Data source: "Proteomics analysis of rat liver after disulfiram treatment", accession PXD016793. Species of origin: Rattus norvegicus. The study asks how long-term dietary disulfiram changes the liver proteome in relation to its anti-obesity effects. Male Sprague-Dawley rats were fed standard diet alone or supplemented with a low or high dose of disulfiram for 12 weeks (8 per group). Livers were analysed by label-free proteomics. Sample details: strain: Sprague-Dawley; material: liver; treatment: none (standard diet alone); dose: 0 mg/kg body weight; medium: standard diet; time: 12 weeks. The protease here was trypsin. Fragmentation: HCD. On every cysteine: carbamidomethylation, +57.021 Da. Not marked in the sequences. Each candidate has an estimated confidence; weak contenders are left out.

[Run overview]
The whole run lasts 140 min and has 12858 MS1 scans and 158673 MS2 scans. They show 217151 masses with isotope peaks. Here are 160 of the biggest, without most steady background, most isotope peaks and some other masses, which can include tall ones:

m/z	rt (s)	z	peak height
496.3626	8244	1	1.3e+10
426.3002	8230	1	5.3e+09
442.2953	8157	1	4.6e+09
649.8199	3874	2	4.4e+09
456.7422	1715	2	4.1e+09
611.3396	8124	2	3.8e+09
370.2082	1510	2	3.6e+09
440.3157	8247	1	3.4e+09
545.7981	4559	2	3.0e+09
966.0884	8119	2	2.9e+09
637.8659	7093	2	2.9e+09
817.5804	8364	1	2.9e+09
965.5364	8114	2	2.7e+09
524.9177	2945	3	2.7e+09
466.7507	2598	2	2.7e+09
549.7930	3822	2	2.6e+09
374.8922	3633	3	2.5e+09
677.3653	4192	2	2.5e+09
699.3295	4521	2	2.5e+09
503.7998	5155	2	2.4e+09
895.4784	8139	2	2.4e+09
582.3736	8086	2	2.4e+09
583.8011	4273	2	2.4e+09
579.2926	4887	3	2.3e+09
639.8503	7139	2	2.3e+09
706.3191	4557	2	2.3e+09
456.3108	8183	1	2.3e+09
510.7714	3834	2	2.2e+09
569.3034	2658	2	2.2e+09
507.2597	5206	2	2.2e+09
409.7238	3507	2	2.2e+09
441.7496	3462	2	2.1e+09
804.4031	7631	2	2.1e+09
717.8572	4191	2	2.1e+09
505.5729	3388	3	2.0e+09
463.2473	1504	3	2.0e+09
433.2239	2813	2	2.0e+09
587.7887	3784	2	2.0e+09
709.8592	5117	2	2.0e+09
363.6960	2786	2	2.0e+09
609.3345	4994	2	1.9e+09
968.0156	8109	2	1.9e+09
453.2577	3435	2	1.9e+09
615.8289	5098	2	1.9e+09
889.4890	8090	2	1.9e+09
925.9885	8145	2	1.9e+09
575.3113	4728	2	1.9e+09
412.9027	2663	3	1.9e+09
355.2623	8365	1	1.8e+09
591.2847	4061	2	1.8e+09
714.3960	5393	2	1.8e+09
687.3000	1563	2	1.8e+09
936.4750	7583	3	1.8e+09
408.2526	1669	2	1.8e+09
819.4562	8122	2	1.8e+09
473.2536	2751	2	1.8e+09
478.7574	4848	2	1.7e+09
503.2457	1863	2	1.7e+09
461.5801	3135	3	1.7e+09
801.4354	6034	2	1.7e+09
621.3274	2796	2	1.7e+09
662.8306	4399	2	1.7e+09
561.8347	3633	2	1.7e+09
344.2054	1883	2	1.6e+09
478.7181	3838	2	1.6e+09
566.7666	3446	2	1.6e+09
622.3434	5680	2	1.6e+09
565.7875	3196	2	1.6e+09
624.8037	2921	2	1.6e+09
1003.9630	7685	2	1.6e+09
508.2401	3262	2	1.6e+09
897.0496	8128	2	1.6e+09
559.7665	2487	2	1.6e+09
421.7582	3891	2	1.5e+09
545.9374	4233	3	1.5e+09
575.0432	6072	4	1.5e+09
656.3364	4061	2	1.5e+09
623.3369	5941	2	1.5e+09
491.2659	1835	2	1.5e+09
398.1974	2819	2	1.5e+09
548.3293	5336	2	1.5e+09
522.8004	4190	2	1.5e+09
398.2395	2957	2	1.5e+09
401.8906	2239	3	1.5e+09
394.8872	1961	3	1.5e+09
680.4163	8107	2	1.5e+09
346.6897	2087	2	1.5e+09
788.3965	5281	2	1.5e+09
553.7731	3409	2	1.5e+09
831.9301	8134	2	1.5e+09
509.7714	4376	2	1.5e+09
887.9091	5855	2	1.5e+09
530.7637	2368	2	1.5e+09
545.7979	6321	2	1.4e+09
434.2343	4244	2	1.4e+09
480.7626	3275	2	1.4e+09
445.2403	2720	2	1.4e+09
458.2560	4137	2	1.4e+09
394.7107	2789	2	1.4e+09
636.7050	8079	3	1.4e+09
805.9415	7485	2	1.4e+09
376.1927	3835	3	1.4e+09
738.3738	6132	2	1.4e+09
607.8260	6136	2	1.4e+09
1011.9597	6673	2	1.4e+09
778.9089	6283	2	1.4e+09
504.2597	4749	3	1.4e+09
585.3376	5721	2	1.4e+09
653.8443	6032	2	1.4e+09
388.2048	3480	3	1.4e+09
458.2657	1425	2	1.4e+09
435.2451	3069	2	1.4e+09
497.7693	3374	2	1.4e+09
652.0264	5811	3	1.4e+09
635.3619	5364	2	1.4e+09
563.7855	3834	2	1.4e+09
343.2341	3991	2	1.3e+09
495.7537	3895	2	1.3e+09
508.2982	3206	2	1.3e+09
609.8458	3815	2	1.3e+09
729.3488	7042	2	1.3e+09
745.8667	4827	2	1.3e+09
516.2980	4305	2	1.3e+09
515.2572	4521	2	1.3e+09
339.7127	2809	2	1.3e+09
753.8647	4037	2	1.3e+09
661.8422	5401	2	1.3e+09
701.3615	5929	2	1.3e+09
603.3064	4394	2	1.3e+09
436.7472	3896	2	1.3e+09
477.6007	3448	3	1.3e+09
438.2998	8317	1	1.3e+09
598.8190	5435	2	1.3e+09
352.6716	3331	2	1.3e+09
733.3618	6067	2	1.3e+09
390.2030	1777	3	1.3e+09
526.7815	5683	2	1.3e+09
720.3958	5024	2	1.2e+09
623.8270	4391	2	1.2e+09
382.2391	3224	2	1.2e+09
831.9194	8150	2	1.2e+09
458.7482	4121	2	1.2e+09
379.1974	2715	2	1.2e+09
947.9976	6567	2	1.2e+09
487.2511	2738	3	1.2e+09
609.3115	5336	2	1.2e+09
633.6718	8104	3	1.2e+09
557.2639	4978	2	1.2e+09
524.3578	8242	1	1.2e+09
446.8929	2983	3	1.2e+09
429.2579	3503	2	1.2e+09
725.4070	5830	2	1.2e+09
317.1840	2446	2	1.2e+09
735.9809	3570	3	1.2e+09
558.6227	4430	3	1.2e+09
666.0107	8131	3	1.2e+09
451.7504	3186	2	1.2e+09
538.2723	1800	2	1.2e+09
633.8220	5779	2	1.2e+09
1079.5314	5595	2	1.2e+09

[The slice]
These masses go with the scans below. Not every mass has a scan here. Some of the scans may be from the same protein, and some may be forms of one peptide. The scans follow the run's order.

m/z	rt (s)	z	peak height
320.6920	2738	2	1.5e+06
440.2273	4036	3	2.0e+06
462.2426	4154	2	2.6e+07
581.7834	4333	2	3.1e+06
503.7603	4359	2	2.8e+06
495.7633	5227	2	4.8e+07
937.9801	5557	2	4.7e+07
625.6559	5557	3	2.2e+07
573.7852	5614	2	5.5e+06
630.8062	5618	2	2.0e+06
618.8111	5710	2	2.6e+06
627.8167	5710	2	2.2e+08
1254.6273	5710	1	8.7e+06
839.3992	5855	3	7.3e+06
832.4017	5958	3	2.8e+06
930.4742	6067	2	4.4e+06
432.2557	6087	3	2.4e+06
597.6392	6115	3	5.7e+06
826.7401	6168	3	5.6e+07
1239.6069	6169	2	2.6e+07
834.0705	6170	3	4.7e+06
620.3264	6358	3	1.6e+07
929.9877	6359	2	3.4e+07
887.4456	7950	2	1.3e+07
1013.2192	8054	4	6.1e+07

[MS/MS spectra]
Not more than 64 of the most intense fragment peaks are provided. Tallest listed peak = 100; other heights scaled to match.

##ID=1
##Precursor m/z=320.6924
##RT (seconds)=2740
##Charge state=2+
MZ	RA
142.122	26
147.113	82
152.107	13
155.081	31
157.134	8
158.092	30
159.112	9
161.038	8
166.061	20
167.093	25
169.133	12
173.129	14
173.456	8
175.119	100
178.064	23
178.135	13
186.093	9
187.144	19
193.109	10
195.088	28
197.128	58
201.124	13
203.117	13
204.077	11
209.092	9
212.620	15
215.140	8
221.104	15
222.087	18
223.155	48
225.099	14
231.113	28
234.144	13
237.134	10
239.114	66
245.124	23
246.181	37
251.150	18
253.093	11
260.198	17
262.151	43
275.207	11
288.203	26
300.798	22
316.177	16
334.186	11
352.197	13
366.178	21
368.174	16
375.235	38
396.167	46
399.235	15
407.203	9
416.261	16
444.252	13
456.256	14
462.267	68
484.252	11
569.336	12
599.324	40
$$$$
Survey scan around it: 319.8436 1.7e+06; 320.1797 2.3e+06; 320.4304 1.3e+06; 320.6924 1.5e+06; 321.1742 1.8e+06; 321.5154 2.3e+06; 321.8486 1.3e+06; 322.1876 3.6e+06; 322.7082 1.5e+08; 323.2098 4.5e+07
Fragment ions: nothing assigned
Peptide: no reliable match

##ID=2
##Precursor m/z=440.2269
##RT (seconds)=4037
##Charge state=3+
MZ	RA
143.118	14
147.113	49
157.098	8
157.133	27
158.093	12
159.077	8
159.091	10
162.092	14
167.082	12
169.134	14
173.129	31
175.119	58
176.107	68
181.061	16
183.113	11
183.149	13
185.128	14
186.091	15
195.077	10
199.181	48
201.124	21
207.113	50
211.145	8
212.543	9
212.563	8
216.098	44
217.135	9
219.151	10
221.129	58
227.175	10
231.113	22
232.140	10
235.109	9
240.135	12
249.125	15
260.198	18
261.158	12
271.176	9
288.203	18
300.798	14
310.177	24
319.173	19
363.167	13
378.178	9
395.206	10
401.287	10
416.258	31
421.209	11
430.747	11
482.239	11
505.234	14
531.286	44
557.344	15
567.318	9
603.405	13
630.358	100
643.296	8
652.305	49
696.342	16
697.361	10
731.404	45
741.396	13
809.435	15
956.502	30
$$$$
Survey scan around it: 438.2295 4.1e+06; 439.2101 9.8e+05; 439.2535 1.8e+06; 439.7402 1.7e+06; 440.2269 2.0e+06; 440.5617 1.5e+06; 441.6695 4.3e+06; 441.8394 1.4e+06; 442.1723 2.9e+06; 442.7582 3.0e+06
Fragment ions:
y1: 147.113
y2: 310.177
y4: 567.318
y6: 809.435
y7: 956.502
b2: 235.109
b3: 363.167
y3-H2O: 421.209
a2: 207.113
Peptide: FSQFLEKEYK
Match probability: 70%
Also possible: none of these (confidence 30%)

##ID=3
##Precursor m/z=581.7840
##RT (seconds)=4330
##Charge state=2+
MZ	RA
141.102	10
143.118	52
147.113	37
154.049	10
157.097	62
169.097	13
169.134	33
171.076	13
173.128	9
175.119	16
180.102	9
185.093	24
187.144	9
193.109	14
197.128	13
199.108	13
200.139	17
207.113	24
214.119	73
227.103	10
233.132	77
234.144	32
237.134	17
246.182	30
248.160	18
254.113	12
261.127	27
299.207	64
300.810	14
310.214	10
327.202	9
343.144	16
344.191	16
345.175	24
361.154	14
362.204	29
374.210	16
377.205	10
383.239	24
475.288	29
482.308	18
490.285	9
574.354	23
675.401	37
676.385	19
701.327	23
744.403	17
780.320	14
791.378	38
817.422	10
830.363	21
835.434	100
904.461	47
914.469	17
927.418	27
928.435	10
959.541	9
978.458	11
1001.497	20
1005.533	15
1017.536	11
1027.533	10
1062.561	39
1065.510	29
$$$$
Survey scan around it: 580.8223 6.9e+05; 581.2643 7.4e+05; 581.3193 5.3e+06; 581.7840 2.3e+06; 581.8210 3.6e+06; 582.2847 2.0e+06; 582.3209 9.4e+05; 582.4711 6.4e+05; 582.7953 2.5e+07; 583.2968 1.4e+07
Fragment ions:
y1: 147.113
y2: 246.182
y3: 383.239
y4: 482.308
y6: 744.403
y8: 978.458
y9: 1065.510
b2: 185.093
b7: 780.320
y8-CH4SO: 914.469
y9-CH4SO: 1001.497
b3-H2O: 254.113
a2: 157.097
Peptide: PSSM[Oxidation]FDVHVK
Match probability: 99%

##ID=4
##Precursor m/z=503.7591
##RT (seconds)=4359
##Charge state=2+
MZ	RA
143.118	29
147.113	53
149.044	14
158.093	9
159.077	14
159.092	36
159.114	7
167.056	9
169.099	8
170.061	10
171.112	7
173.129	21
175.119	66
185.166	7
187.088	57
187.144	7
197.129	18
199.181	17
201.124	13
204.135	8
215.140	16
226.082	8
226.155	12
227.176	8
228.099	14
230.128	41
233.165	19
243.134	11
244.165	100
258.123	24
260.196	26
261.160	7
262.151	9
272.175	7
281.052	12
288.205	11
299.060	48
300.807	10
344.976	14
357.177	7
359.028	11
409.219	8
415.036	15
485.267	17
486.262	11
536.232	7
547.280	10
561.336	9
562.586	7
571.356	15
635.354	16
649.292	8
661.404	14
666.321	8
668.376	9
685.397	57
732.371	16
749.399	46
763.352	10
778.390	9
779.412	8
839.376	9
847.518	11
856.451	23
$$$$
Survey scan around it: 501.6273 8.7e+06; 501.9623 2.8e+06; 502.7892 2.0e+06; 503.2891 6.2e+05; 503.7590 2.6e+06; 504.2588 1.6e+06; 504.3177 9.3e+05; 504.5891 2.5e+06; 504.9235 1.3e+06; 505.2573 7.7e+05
Fragment ions:
y1: 175.119
y2: 288.205
y5: 635.354
y6: 749.399
b2: 258.123
y1-NH3: 158.093
y5-CH4SO: 571.356
y6-CH4SO: 685.397
y6-NH3: 732.371
a2: 230.128
imm W: 159.092
Peptide: AWNTM[Oxidation]VLR
Match probability: 95%

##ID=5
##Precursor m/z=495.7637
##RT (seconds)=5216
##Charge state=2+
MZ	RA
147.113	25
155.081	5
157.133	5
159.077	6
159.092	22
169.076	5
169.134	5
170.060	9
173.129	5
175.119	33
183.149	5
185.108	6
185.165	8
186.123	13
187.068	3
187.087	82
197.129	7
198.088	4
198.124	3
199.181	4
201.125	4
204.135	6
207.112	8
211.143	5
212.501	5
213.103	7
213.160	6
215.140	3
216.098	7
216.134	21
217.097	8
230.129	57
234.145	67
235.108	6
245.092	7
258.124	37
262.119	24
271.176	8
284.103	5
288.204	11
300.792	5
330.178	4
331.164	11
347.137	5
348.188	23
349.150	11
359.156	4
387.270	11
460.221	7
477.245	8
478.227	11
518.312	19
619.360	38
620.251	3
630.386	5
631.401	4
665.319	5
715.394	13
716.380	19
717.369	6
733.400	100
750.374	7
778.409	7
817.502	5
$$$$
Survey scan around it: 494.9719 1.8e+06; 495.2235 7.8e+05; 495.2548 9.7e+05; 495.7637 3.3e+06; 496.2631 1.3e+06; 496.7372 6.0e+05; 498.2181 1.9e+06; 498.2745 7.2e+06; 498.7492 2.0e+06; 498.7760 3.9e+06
Compared with scan 4, this peptide measures about 15.99 Da lighter. The peaks in common include that scan's b2, y1 and y2. Shifted by that mass: that scan's y5 to 619.360, y6 to 733.400.
Fragment ions:
y1: 175.119
y2: 288.204
y3: 387.270
y4: 518.312
y5: 619.360
y6: 733.400
b2: 258.124
y2-NH3: 271.176
y6-H2O: 715.394
y6-NH3: 716.380
a2: 230.129
int(VL-CO): 185.165
int(NT-H2O): 198.088
int(VL): 213.160
int(NT): 216.098
int(NTM): 347.137
imm W: 159.092
Peptide: AWNTMVLR
Match probability: 99%

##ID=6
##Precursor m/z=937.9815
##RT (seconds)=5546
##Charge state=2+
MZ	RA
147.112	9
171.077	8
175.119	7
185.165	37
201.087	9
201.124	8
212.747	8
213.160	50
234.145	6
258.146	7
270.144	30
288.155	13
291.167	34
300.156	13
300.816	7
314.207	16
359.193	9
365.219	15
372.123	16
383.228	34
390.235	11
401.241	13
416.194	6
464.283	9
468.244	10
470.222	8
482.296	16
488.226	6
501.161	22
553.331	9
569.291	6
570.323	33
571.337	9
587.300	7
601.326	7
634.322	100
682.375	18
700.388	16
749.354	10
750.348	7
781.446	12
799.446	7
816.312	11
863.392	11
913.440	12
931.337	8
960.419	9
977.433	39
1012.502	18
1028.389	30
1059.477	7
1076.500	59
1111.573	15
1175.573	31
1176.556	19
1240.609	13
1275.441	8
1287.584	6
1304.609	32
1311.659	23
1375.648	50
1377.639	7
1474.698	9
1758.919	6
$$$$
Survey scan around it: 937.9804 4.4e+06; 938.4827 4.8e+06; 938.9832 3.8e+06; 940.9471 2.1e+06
Fragment ions:
y1: 147.112
y2: 234.145
y3: 291.167
y4: 390.235
y6: 634.322
y7: 749.354
y8: 863.392
y9: 977.433
y10: 1076.500
y11: 1175.573
y12: 1304.609
y13: 1375.648
y14: 1474.698
b2: 213.160
b3: 314.207
b4: 401.241
b6: 571.337
b7: 700.388
b8: 799.446
y6-CH4SO: 570.323
y9-CH4SO: 913.440
y9-NH3: 960.419
y10-CH4SO: 1012.502
y10-NH3: 1059.477
y11-CH4SO: 1111.573
y12-CH4SO: 1240.609
y12-NH3: 1287.584
y13-CH4SO: 1311.659
b4-H2O: 383.228
b5-H2O: 482.296
b6-H2O: 553.331
b7-H2O: 682.375
b8-H2O: 781.446
a2: 185.165
int(AE): 201.087
int(VT): 201.124
int(SVA): 258.146
int(VTS-H2O): 270.144
int(VTS): 288.155
int(VAE): 300.156
int(TSVA): 359.193
Peptide: LVTSVAEVVNNDPM[Oxidation]VGSK
Match probability: 99%

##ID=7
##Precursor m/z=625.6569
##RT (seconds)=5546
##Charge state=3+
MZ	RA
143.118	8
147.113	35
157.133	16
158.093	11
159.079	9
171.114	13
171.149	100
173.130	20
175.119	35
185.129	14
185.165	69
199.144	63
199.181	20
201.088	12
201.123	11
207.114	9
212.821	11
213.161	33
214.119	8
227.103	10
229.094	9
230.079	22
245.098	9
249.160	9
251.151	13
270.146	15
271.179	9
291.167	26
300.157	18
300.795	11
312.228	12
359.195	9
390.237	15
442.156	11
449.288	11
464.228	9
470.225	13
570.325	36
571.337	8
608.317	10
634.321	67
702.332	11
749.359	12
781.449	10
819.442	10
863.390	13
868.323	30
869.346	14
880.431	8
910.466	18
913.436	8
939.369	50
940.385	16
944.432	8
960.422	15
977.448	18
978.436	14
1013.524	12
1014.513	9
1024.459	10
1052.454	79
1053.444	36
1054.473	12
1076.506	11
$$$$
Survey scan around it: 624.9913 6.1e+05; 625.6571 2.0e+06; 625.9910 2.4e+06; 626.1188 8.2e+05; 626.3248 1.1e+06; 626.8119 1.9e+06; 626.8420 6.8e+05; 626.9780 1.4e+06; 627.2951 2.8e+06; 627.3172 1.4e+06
Same neutral mass as scan 6, at another charge and at about the same time. Recurring here: scan 6's y1, y3, y4, y6, y7, y8, y9 and y10.
Fragment ions:
y1: 147.113
y3: 291.167
y4: 390.237
y6: 634.321
y7: 749.359
y8: 863.390
y9: 977.448
y10: 1076.506
b2: 213.161
b6: 571.337
y6-CH4SO: 570.325
y9-CH4SO: 913.436
y9-NH3: 960.422
b8-H2O: 781.449
a2: 185.165
int(VAE): 300.157
int(TSVA): 359.195
Peptide: LVTSVAEVVNNDPM[Oxidation]VGSK
Match probability: 99%

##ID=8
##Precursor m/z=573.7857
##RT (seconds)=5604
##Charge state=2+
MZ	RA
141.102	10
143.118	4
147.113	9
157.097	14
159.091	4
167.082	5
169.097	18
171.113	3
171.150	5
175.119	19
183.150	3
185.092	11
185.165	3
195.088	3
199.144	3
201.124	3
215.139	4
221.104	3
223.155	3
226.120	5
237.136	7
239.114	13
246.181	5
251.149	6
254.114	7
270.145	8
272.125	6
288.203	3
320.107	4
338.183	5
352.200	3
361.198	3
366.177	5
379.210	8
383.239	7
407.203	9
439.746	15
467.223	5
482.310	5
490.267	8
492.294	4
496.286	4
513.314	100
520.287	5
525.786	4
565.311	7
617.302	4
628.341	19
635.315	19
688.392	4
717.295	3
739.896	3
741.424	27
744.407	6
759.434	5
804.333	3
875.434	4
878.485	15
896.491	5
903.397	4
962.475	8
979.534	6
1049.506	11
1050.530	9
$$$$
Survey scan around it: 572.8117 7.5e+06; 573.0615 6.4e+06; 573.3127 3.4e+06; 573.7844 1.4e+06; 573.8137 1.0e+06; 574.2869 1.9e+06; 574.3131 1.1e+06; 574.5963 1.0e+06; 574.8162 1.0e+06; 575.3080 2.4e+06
Compared with scan 3, the neutral mass is about 16.00 Da lighter. Shared peaks include that scan's b2, y1, y2, y3, y4 and y6. Moved by the same mass: scan 3's y8 to 962.475, y9 to 1049.506.
Fragment ions:
y1: 147.113
y2: 246.181
y3: 383.239
y4: 482.310
y6: 744.407
y7: 875.434
y8: 962.475
y9: 1049.506
b2: 185.092
b3: 272.125
b2-H2O: 167.082
b3-H2O: 254.114
a2: 157.097
Peptide: PSSMFDVHVK
Match probability: 99%

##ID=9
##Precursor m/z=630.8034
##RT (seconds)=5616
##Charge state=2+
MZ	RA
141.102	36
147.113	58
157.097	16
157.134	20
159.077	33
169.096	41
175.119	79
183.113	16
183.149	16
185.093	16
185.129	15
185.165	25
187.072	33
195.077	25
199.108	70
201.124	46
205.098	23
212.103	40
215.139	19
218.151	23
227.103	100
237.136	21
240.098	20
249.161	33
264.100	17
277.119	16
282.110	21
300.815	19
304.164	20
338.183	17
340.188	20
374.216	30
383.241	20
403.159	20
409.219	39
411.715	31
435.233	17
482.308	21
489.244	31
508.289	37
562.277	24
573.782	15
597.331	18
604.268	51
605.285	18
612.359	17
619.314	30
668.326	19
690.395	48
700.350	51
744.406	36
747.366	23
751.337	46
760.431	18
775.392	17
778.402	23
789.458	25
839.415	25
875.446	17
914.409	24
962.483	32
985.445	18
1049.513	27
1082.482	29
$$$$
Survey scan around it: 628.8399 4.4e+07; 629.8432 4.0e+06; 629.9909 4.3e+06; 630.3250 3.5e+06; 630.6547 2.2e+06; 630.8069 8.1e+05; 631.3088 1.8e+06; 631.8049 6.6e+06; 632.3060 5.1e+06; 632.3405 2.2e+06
Relative to scan 8, this peptide measures about 114.04 Da heavier. Shared peaks include scan 8's y1, y3, y4, y6, y7, y8 and y9.
Fragment ions:
y1: 147.113
y3: 383.241
y4: 482.308
y5: 597.331
y6: 744.406
y7: 875.446
y8: 962.483
y9: 1049.513
y10²⁺: 573.782
b2: 212.103
b2-NH3: 195.077
b3-NH3: 282.110
Peptide: NPSSMFDVHVK
Match probability: 99%

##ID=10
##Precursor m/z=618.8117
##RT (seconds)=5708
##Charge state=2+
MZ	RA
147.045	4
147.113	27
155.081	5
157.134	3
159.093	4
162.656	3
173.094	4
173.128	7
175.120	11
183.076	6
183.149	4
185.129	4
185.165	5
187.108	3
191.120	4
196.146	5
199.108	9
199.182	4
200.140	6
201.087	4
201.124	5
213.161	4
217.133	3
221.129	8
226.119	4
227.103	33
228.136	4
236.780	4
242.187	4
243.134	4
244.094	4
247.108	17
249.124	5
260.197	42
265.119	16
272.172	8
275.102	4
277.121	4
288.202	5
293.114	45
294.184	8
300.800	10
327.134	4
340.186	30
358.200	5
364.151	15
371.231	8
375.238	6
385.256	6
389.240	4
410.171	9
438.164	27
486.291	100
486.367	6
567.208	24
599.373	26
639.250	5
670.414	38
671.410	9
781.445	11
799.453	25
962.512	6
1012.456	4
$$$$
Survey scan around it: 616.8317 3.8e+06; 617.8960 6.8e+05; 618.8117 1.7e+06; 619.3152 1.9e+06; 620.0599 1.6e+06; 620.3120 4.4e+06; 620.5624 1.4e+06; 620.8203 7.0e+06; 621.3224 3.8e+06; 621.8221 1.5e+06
Fragment ions:
y1: 147.113
y2: 260.197
y3: 389.240
y4: 486.291
y5: 599.373
y6: 670.414
y7: 799.453
y8: 962.512
b2: 275.102
b3: 438.164
b4: 567.208
y2-H2O: 242.187
y3-H2O: 371.231
y7-H2O: 781.445
a2: 247.108
a3: 410.171
int(AL-CO): 157.134
int(EA-H2O): 183.076
int(AL): 185.129
int(PE-CO): 199.108
int(EA): 201.087
int(PE): 227.103
int(EL): 243.134
int(YE-CO): 265.119
int(YE): 293.114
int(YY): 327.134
int(LPE): 340.186
int(YEA): 364.151
Peptide: [Glu->pyro-Glu]-EYYEALPELK
Match probability: 75%
Also possible: none of these (confidence 25%)

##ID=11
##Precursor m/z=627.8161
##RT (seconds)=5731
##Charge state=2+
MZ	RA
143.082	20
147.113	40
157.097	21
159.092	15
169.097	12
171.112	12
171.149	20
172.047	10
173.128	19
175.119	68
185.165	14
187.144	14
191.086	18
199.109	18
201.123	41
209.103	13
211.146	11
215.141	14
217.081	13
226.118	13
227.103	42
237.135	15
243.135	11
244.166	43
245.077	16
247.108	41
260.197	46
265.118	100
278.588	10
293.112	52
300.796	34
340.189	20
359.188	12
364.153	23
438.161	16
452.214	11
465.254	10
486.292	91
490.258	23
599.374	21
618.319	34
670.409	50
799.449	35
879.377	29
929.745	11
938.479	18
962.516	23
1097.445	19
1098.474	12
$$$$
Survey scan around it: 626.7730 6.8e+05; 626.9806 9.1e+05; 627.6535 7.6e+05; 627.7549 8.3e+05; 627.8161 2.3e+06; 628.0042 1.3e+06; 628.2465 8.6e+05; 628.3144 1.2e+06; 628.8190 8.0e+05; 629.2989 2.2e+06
Fragment ions:
y1: 147.113
y2: 260.197
y4: 486.292
y5: 599.374
y6: 670.409
y7: 799.449
y8: 962.516
b2: 293.112
b3-H2O: 438.161
a2: 265.118
Peptide: EYYEALPELK
Match probability: 99%

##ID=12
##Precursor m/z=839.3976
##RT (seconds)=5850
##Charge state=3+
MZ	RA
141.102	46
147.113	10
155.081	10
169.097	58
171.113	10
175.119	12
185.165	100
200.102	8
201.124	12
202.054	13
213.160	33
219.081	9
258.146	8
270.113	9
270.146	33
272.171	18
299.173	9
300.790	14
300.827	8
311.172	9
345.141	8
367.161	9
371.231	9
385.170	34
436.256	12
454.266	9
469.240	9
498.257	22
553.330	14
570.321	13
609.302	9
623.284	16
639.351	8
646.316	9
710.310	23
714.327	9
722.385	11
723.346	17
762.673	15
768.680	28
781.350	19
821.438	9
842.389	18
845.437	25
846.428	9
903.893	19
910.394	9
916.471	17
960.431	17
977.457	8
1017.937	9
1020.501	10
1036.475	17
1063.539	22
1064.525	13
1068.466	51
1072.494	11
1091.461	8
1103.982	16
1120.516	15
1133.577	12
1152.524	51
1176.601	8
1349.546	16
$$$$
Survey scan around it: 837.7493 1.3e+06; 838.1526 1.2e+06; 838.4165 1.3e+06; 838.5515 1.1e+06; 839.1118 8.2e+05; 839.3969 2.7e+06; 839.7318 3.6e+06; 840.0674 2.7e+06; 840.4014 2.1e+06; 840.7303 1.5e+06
Fragment ions:
y1: 147.113
y6: 623.284
y7: 710.310
y8: 781.350
y9: 910.394
y11: 1068.466
y18²⁺: 903.893
y19²⁺: 960.431
y20²⁺: 1017.937
y22²⁺: 1103.982
y23²⁺: 1152.524
y23³⁺: 768.680
b2: 213.160
y7-CH4SO: 646.316
y23-CH4SO²⁺: 1120.516
a2: 185.165
int(PAT): 270.146
int(EASG): 345.141
int(PATD): 385.170
int(PATDL): 498.257
Peptide: VIPATDLSEQISTAGTEASGTGNM[Oxidation]K + a sodium ion in place of a proton (+21.982 Da) (site open)
Match probability: 40%
Also possible: none of these (confidence 60%)

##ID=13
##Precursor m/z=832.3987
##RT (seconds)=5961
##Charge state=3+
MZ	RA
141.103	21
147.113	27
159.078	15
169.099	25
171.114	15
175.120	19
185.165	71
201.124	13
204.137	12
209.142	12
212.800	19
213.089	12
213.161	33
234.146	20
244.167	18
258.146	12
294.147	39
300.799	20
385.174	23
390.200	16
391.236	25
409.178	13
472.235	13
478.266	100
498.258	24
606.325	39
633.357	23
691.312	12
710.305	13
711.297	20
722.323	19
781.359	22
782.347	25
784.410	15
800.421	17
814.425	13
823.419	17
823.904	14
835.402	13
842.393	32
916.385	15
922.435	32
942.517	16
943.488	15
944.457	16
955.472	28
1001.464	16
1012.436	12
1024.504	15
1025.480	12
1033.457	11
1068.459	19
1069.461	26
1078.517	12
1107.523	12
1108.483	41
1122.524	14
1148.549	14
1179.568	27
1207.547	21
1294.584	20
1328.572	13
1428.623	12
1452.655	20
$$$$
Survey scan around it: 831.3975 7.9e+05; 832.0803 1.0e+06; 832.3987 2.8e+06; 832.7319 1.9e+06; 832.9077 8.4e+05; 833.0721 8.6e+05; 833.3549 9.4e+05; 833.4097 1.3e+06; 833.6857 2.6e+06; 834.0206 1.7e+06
Fragment ions:
y1: 147.113
y2: 294.147
y3: 409.178
y7: 711.297
y8: 782.347
y10: 1012.436
y11: 1069.461
y14: 1328.572
b2: 213.161
a2: 185.165
int(PATD): 385.174
int(PATDL): 498.258
Peptide: VIPATDLSEQISTAGTEASGTGN[Deamidated]M[Oxidation]K
Match probability: 90%

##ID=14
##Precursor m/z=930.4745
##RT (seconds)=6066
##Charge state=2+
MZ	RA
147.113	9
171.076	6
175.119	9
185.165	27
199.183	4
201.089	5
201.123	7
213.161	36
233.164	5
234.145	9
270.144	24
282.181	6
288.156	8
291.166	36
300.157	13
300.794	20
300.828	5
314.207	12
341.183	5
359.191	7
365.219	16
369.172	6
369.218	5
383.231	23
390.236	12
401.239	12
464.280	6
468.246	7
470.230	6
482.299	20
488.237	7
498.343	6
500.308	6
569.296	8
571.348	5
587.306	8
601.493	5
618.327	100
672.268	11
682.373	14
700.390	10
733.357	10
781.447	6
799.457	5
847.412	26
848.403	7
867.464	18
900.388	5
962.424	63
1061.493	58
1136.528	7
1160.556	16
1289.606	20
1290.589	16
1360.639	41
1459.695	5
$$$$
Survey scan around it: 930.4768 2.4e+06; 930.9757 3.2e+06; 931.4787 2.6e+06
Against scan 6, this peptide measures about 15.01 Da lighter. Shared peaks include scan 6's b4, b6, b7, b8, y1, y2, y3 and y4. Shifted by that mass: that scan's y9 to 962.424, y10 to 1061.493, y11 to 1160.556, y12 to 1289.606, y13 to 1360.639.
Fragment ions:
y1: 147.113
y2: 234.145
y3: 291.166
y4: 390.236
y6: 618.327
y7: 733.357
y9: 962.424
y10: 1061.493
y11: 1160.556
y12: 1289.606
y13: 1360.639
y14: 1459.695
b2: 213.161
b3: 314.207
b4: 401.239
b5: 500.308
b6: 571.348
b7: 700.390
b8: 799.457
b4-H2O: 383.231
b5-H2O: 482.299
b7-H2O: 682.373
b8-H2O: 781.447
a2: 185.165
int(AE): 201.089
int(VT): 201.123
int(VTS-H2O): 270.144
int(VTS): 288.156
int(VAE): 300.157
int(TSVA): 359.191
Peptide: LVTSVAEVVN[Deamidated]NDPMVGSK
Match probability: 85%
Also possible: LVTSVAEVVNN[Deamidated]DPMVGSK (confidence 15%)
Too few site-determining ions to place the modification firmly.

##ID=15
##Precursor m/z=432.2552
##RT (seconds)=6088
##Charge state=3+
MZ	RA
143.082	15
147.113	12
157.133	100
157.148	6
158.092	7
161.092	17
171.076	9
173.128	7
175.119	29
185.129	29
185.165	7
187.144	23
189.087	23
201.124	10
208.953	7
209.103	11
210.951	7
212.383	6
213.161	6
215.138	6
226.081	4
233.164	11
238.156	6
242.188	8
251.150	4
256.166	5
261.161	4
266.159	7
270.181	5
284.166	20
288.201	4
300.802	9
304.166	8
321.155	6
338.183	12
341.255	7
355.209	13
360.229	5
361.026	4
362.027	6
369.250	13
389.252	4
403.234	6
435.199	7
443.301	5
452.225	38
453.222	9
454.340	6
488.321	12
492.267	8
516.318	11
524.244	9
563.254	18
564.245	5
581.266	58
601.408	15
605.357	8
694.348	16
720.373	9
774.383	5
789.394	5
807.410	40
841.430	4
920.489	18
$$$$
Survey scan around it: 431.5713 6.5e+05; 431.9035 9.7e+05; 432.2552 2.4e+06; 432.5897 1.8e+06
Fragment ions:
y1: 175.119
y2: 338.183
y3: 452.225
y4: 581.266
y5: 694.348
y6: 841.430
b2: 242.188
b3: 341.255
b4: 454.340
b5: 601.408
y1-NH3: 158.092
y2-NH3: 321.155
y3-NH3: 435.199
y4-H2O: 563.254
y4-NH3: 564.245
int(VIF): 360.229
int(KVIF): 488.321
Peptide: LKVIFLENYR
Match probability: 99%

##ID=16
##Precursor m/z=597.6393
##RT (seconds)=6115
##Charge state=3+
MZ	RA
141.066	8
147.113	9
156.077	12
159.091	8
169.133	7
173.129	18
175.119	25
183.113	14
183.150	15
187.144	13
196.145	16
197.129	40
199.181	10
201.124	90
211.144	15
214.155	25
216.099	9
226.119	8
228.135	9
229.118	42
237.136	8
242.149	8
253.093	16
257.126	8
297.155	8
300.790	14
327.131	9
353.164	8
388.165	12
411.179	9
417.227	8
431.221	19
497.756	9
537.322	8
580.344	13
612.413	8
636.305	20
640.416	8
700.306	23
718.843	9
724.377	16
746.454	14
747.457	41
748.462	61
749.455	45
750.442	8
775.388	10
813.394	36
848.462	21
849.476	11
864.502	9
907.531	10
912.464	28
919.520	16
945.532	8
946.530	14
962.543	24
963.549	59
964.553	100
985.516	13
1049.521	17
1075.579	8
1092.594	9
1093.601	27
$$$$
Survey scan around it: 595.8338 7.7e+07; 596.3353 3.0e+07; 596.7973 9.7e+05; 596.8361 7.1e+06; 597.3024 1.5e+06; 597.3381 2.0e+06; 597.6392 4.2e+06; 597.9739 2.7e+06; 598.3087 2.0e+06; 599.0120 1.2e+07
Fragment ions:
y1: 175.119
y5: 700.306
y6: 813.394
y7: 912.464
y8: 1049.521
y11²⁺: 718.843
y12²⁺: 775.388
b2: 242.149
y7-CH4SO: 848.462
y8-CH4SO: 985.516
b6-H2O: 724.377
b7-H2O²⁺: 431.221
a2: 214.155
Peptide: QLLNCLHVITM[Oxidation]YNR
Match probability: 99%

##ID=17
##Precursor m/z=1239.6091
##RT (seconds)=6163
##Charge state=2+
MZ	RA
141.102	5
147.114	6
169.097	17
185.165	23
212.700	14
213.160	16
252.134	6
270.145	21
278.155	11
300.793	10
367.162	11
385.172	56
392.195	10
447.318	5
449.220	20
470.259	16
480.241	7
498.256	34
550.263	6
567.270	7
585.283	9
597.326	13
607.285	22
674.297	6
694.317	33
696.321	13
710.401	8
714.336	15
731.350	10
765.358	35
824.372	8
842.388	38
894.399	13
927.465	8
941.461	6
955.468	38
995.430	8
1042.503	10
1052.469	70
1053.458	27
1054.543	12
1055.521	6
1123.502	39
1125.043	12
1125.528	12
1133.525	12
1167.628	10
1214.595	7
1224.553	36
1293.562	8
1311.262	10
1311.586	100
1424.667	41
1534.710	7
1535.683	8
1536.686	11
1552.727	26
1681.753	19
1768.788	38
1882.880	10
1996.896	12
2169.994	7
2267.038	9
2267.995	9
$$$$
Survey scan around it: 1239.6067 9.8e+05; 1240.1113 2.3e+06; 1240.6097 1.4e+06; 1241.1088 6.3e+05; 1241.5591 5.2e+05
Compared with scan 13, this peptide measures about 16.97 Da lighter. Recurring here: scan 13's b2 and y1. Moved by the same mass: scan 13's y7 to 694.317, y8 to 765.358, y11 to 1052.469, y14 to 1311.586.
Fragment ions:
y1: 147.114
y2: 278.155
y3: 392.195
y4: 449.220
y5: 550.263
y6: 607.285
y7: 694.317
y8: 765.358
y9: 894.399
y10: 995.430
y11: 1052.469
y12: 1123.502
y13: 1224.553
y14: 1311.586
y15: 1424.667
y16: 1552.727
y17: 1681.753
y18: 1768.788
y19²⁺: 941.461
y20: 1996.896
y23²⁺: 1133.525
b2: 213.160
b6: 597.326
b7: 710.401
b10: 1054.543
b11: 1167.628
y14-H2O: 1293.562
y16-H2O: 1534.710
y16-NH3: 1535.683
a2: 185.165
int(PA-CO): 141.102
int(PA): 169.097
int(PAT-H2O): 252.134
int(PAT): 270.145
int(PATD): 385.172
int(PATDL): 498.256
int(PATDLS): 585.283
y16-NH3 isotope: 1536.686
Peptide: VIPATDLSEQISTAGTEASGTGNMK
Match probability: 99%

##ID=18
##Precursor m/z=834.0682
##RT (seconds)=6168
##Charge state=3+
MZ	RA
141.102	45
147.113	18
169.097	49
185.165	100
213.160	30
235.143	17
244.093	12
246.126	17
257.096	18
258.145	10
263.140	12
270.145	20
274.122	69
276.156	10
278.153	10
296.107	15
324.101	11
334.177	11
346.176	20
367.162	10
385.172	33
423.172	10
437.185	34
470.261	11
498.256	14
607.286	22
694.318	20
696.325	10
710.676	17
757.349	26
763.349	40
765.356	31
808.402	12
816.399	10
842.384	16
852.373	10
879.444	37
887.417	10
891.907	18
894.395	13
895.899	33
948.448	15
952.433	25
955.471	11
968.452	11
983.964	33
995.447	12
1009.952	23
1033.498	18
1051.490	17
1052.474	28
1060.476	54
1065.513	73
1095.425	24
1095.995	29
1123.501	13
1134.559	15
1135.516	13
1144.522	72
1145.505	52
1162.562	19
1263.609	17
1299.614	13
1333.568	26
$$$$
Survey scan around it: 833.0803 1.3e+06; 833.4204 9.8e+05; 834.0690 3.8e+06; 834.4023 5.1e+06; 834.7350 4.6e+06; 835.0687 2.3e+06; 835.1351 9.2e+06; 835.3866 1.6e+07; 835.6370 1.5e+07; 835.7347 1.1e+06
Fragment ions: nothing assigned
Peptide: unknown

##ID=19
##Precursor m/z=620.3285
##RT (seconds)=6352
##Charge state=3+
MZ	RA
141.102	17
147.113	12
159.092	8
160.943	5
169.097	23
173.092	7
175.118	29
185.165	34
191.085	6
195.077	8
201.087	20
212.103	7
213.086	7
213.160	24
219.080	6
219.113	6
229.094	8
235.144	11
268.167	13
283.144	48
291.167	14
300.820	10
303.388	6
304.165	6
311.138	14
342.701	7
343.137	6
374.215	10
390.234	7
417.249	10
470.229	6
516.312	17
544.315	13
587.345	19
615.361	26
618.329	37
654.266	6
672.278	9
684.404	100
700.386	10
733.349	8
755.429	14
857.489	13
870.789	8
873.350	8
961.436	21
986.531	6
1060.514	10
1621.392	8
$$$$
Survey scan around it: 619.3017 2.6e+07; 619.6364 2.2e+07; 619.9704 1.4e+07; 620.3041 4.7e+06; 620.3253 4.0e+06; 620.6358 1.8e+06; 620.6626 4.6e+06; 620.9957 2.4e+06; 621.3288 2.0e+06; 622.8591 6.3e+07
Compared with scan 14, the neutral mass is about 0.97 Da lighter. Recurring here: scan 14's b2, b7, y1, y3, y4, y6 and y7. Moved by the same mass: scan 14's y9 to 961.436, y10 to 1060.514.
Fragment ions:
y1: 147.113
y3: 291.167
y4: 390.234
y6: 618.329
y7: 733.349
y9: 961.436
y10: 1060.514
b2: 213.160
b7: 700.386
a2: 185.165
Peptide: LVTSVAEVVNNDPMVGSK
Match probability: 90%

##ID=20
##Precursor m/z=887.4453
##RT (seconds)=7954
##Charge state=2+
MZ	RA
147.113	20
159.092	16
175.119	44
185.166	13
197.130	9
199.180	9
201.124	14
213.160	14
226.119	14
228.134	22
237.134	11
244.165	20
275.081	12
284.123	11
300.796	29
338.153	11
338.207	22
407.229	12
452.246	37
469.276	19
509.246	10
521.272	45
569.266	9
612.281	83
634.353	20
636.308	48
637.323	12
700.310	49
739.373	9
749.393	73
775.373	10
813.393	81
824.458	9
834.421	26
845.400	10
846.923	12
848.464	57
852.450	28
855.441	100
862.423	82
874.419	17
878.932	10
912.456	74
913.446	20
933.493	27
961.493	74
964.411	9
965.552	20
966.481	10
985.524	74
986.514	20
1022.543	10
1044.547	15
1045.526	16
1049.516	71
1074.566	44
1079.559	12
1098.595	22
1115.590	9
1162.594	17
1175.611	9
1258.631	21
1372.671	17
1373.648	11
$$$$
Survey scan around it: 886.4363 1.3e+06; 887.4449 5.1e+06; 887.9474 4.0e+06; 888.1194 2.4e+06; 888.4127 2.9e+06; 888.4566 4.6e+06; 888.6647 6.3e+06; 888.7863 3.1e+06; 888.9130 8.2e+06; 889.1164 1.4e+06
Against scan 16, this peptide measures about 17.02 Da lighter. Shared peaks include scan 16's y1, y5, y6, y7, y8 and y12²⁺.
Fragment ions:
y1: 175.119
y5: 700.310
y6: 813.393
y7: 912.456
y8: 1049.516
y9: 1162.594
y12²⁺: 775.373
b3: 338.207
b4: 452.246
b5: 612.281
b7: 862.423
b8: 961.493
b9: 1074.566
b10: 1175.611
y5-CH4SO: 636.308
y6-CH4SO: 749.393
y7-CH4SO: 848.464
y8-CH4SO: 985.524
y10-CH4SO: 1258.631
y11-CH4SO: 1372.671
b7-NH3: 845.400
a2: 197.130
a7: 834.421
a8: 933.493
p-CH4SO²⁺: 855.441
p-NH3²⁺: 878.932
int(VI-CO): 185.166
int(VI): 213.160
int(LN): 228.134
int(HV): 237.134
int(NC): 275.081
Peptide: [Gln->pyro-Glu]-QLLNCLHVITM[Oxidation]YNR
Match probability: 99%

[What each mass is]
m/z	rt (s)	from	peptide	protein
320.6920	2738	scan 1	unassigned	-
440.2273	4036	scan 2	FSQFLEKEYK (uncertain)	Pygl, if the peptide is right
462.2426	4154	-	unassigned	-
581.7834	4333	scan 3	PSSM[Oxidation]FDVHVK	Pygl
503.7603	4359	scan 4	AWNTM[Oxidation]VLR	Pygl
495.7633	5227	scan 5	AWNTMVLR	Pygl
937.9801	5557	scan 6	LVTSVAEVVNNDPM[Oxidation]VGSK	Pygl
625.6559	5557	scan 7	LVTSVAEVVNNDPM[Oxidation]VGSK	Pygl
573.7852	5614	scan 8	PSSMFDVHVK	Pygl
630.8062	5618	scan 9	NPSSMFDVHVK	Pygl
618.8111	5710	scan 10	[Glu->pyro-Glu]-EYYEALPELK (uncertain)	Pygl, if the peptide is right
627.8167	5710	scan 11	EYYEALPELK	Pygl
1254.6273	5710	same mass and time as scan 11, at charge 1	EYYEALPELK	Pygl
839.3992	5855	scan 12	VIPATDLSEQISTAGTEASGTGNM[Oxidation]K with a sodium ion in place of a proton (+21.982 Da); the site is not settled (only a guess)	Pygl, if the peptide is right
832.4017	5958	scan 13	VIPATDLSEQISTAGTEASGTGN[Deamidated]M[Oxidation]K	Pygl
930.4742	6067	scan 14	LVTSVAEVVN[Deamidated]NDPMVGSK (site uncertain)	Pygl
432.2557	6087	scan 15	LKVIFLENYR	Pygl
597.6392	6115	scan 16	QLLNCLHVITM[Oxidation]YNR	Pygl
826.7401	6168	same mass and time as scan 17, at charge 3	VIPATDLSEQISTAGTEASGTGNMK	Pygl
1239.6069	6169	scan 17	VIPATDLSEQISTAGTEASGTGNMK	Pygl
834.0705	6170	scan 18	unassigned	-
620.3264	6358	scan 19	LVTSVAEVVNNDPMVGSK	Pygl
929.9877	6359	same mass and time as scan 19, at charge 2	LVTSVAEVVNNDPMVGSK	Pygl
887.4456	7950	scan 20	[Gln->pyro-Glu]-QLLNCLHVITM[Oxidation]YNR	Pygl
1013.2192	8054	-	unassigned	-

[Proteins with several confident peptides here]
- Scans 3, 4, 5, 6, 7, 8, 9, 11, 13, 14, 15, 16, 17, 19 and 20: 8 peptides of Glycogen phosphorylase, liver form (Pygl, P09811). These scans cover residues 559-569, 577-590, 623-650, 657-681, 731-740 and 797-804 of its 850 residues. Scans 2, 10 and 12 may belong here too.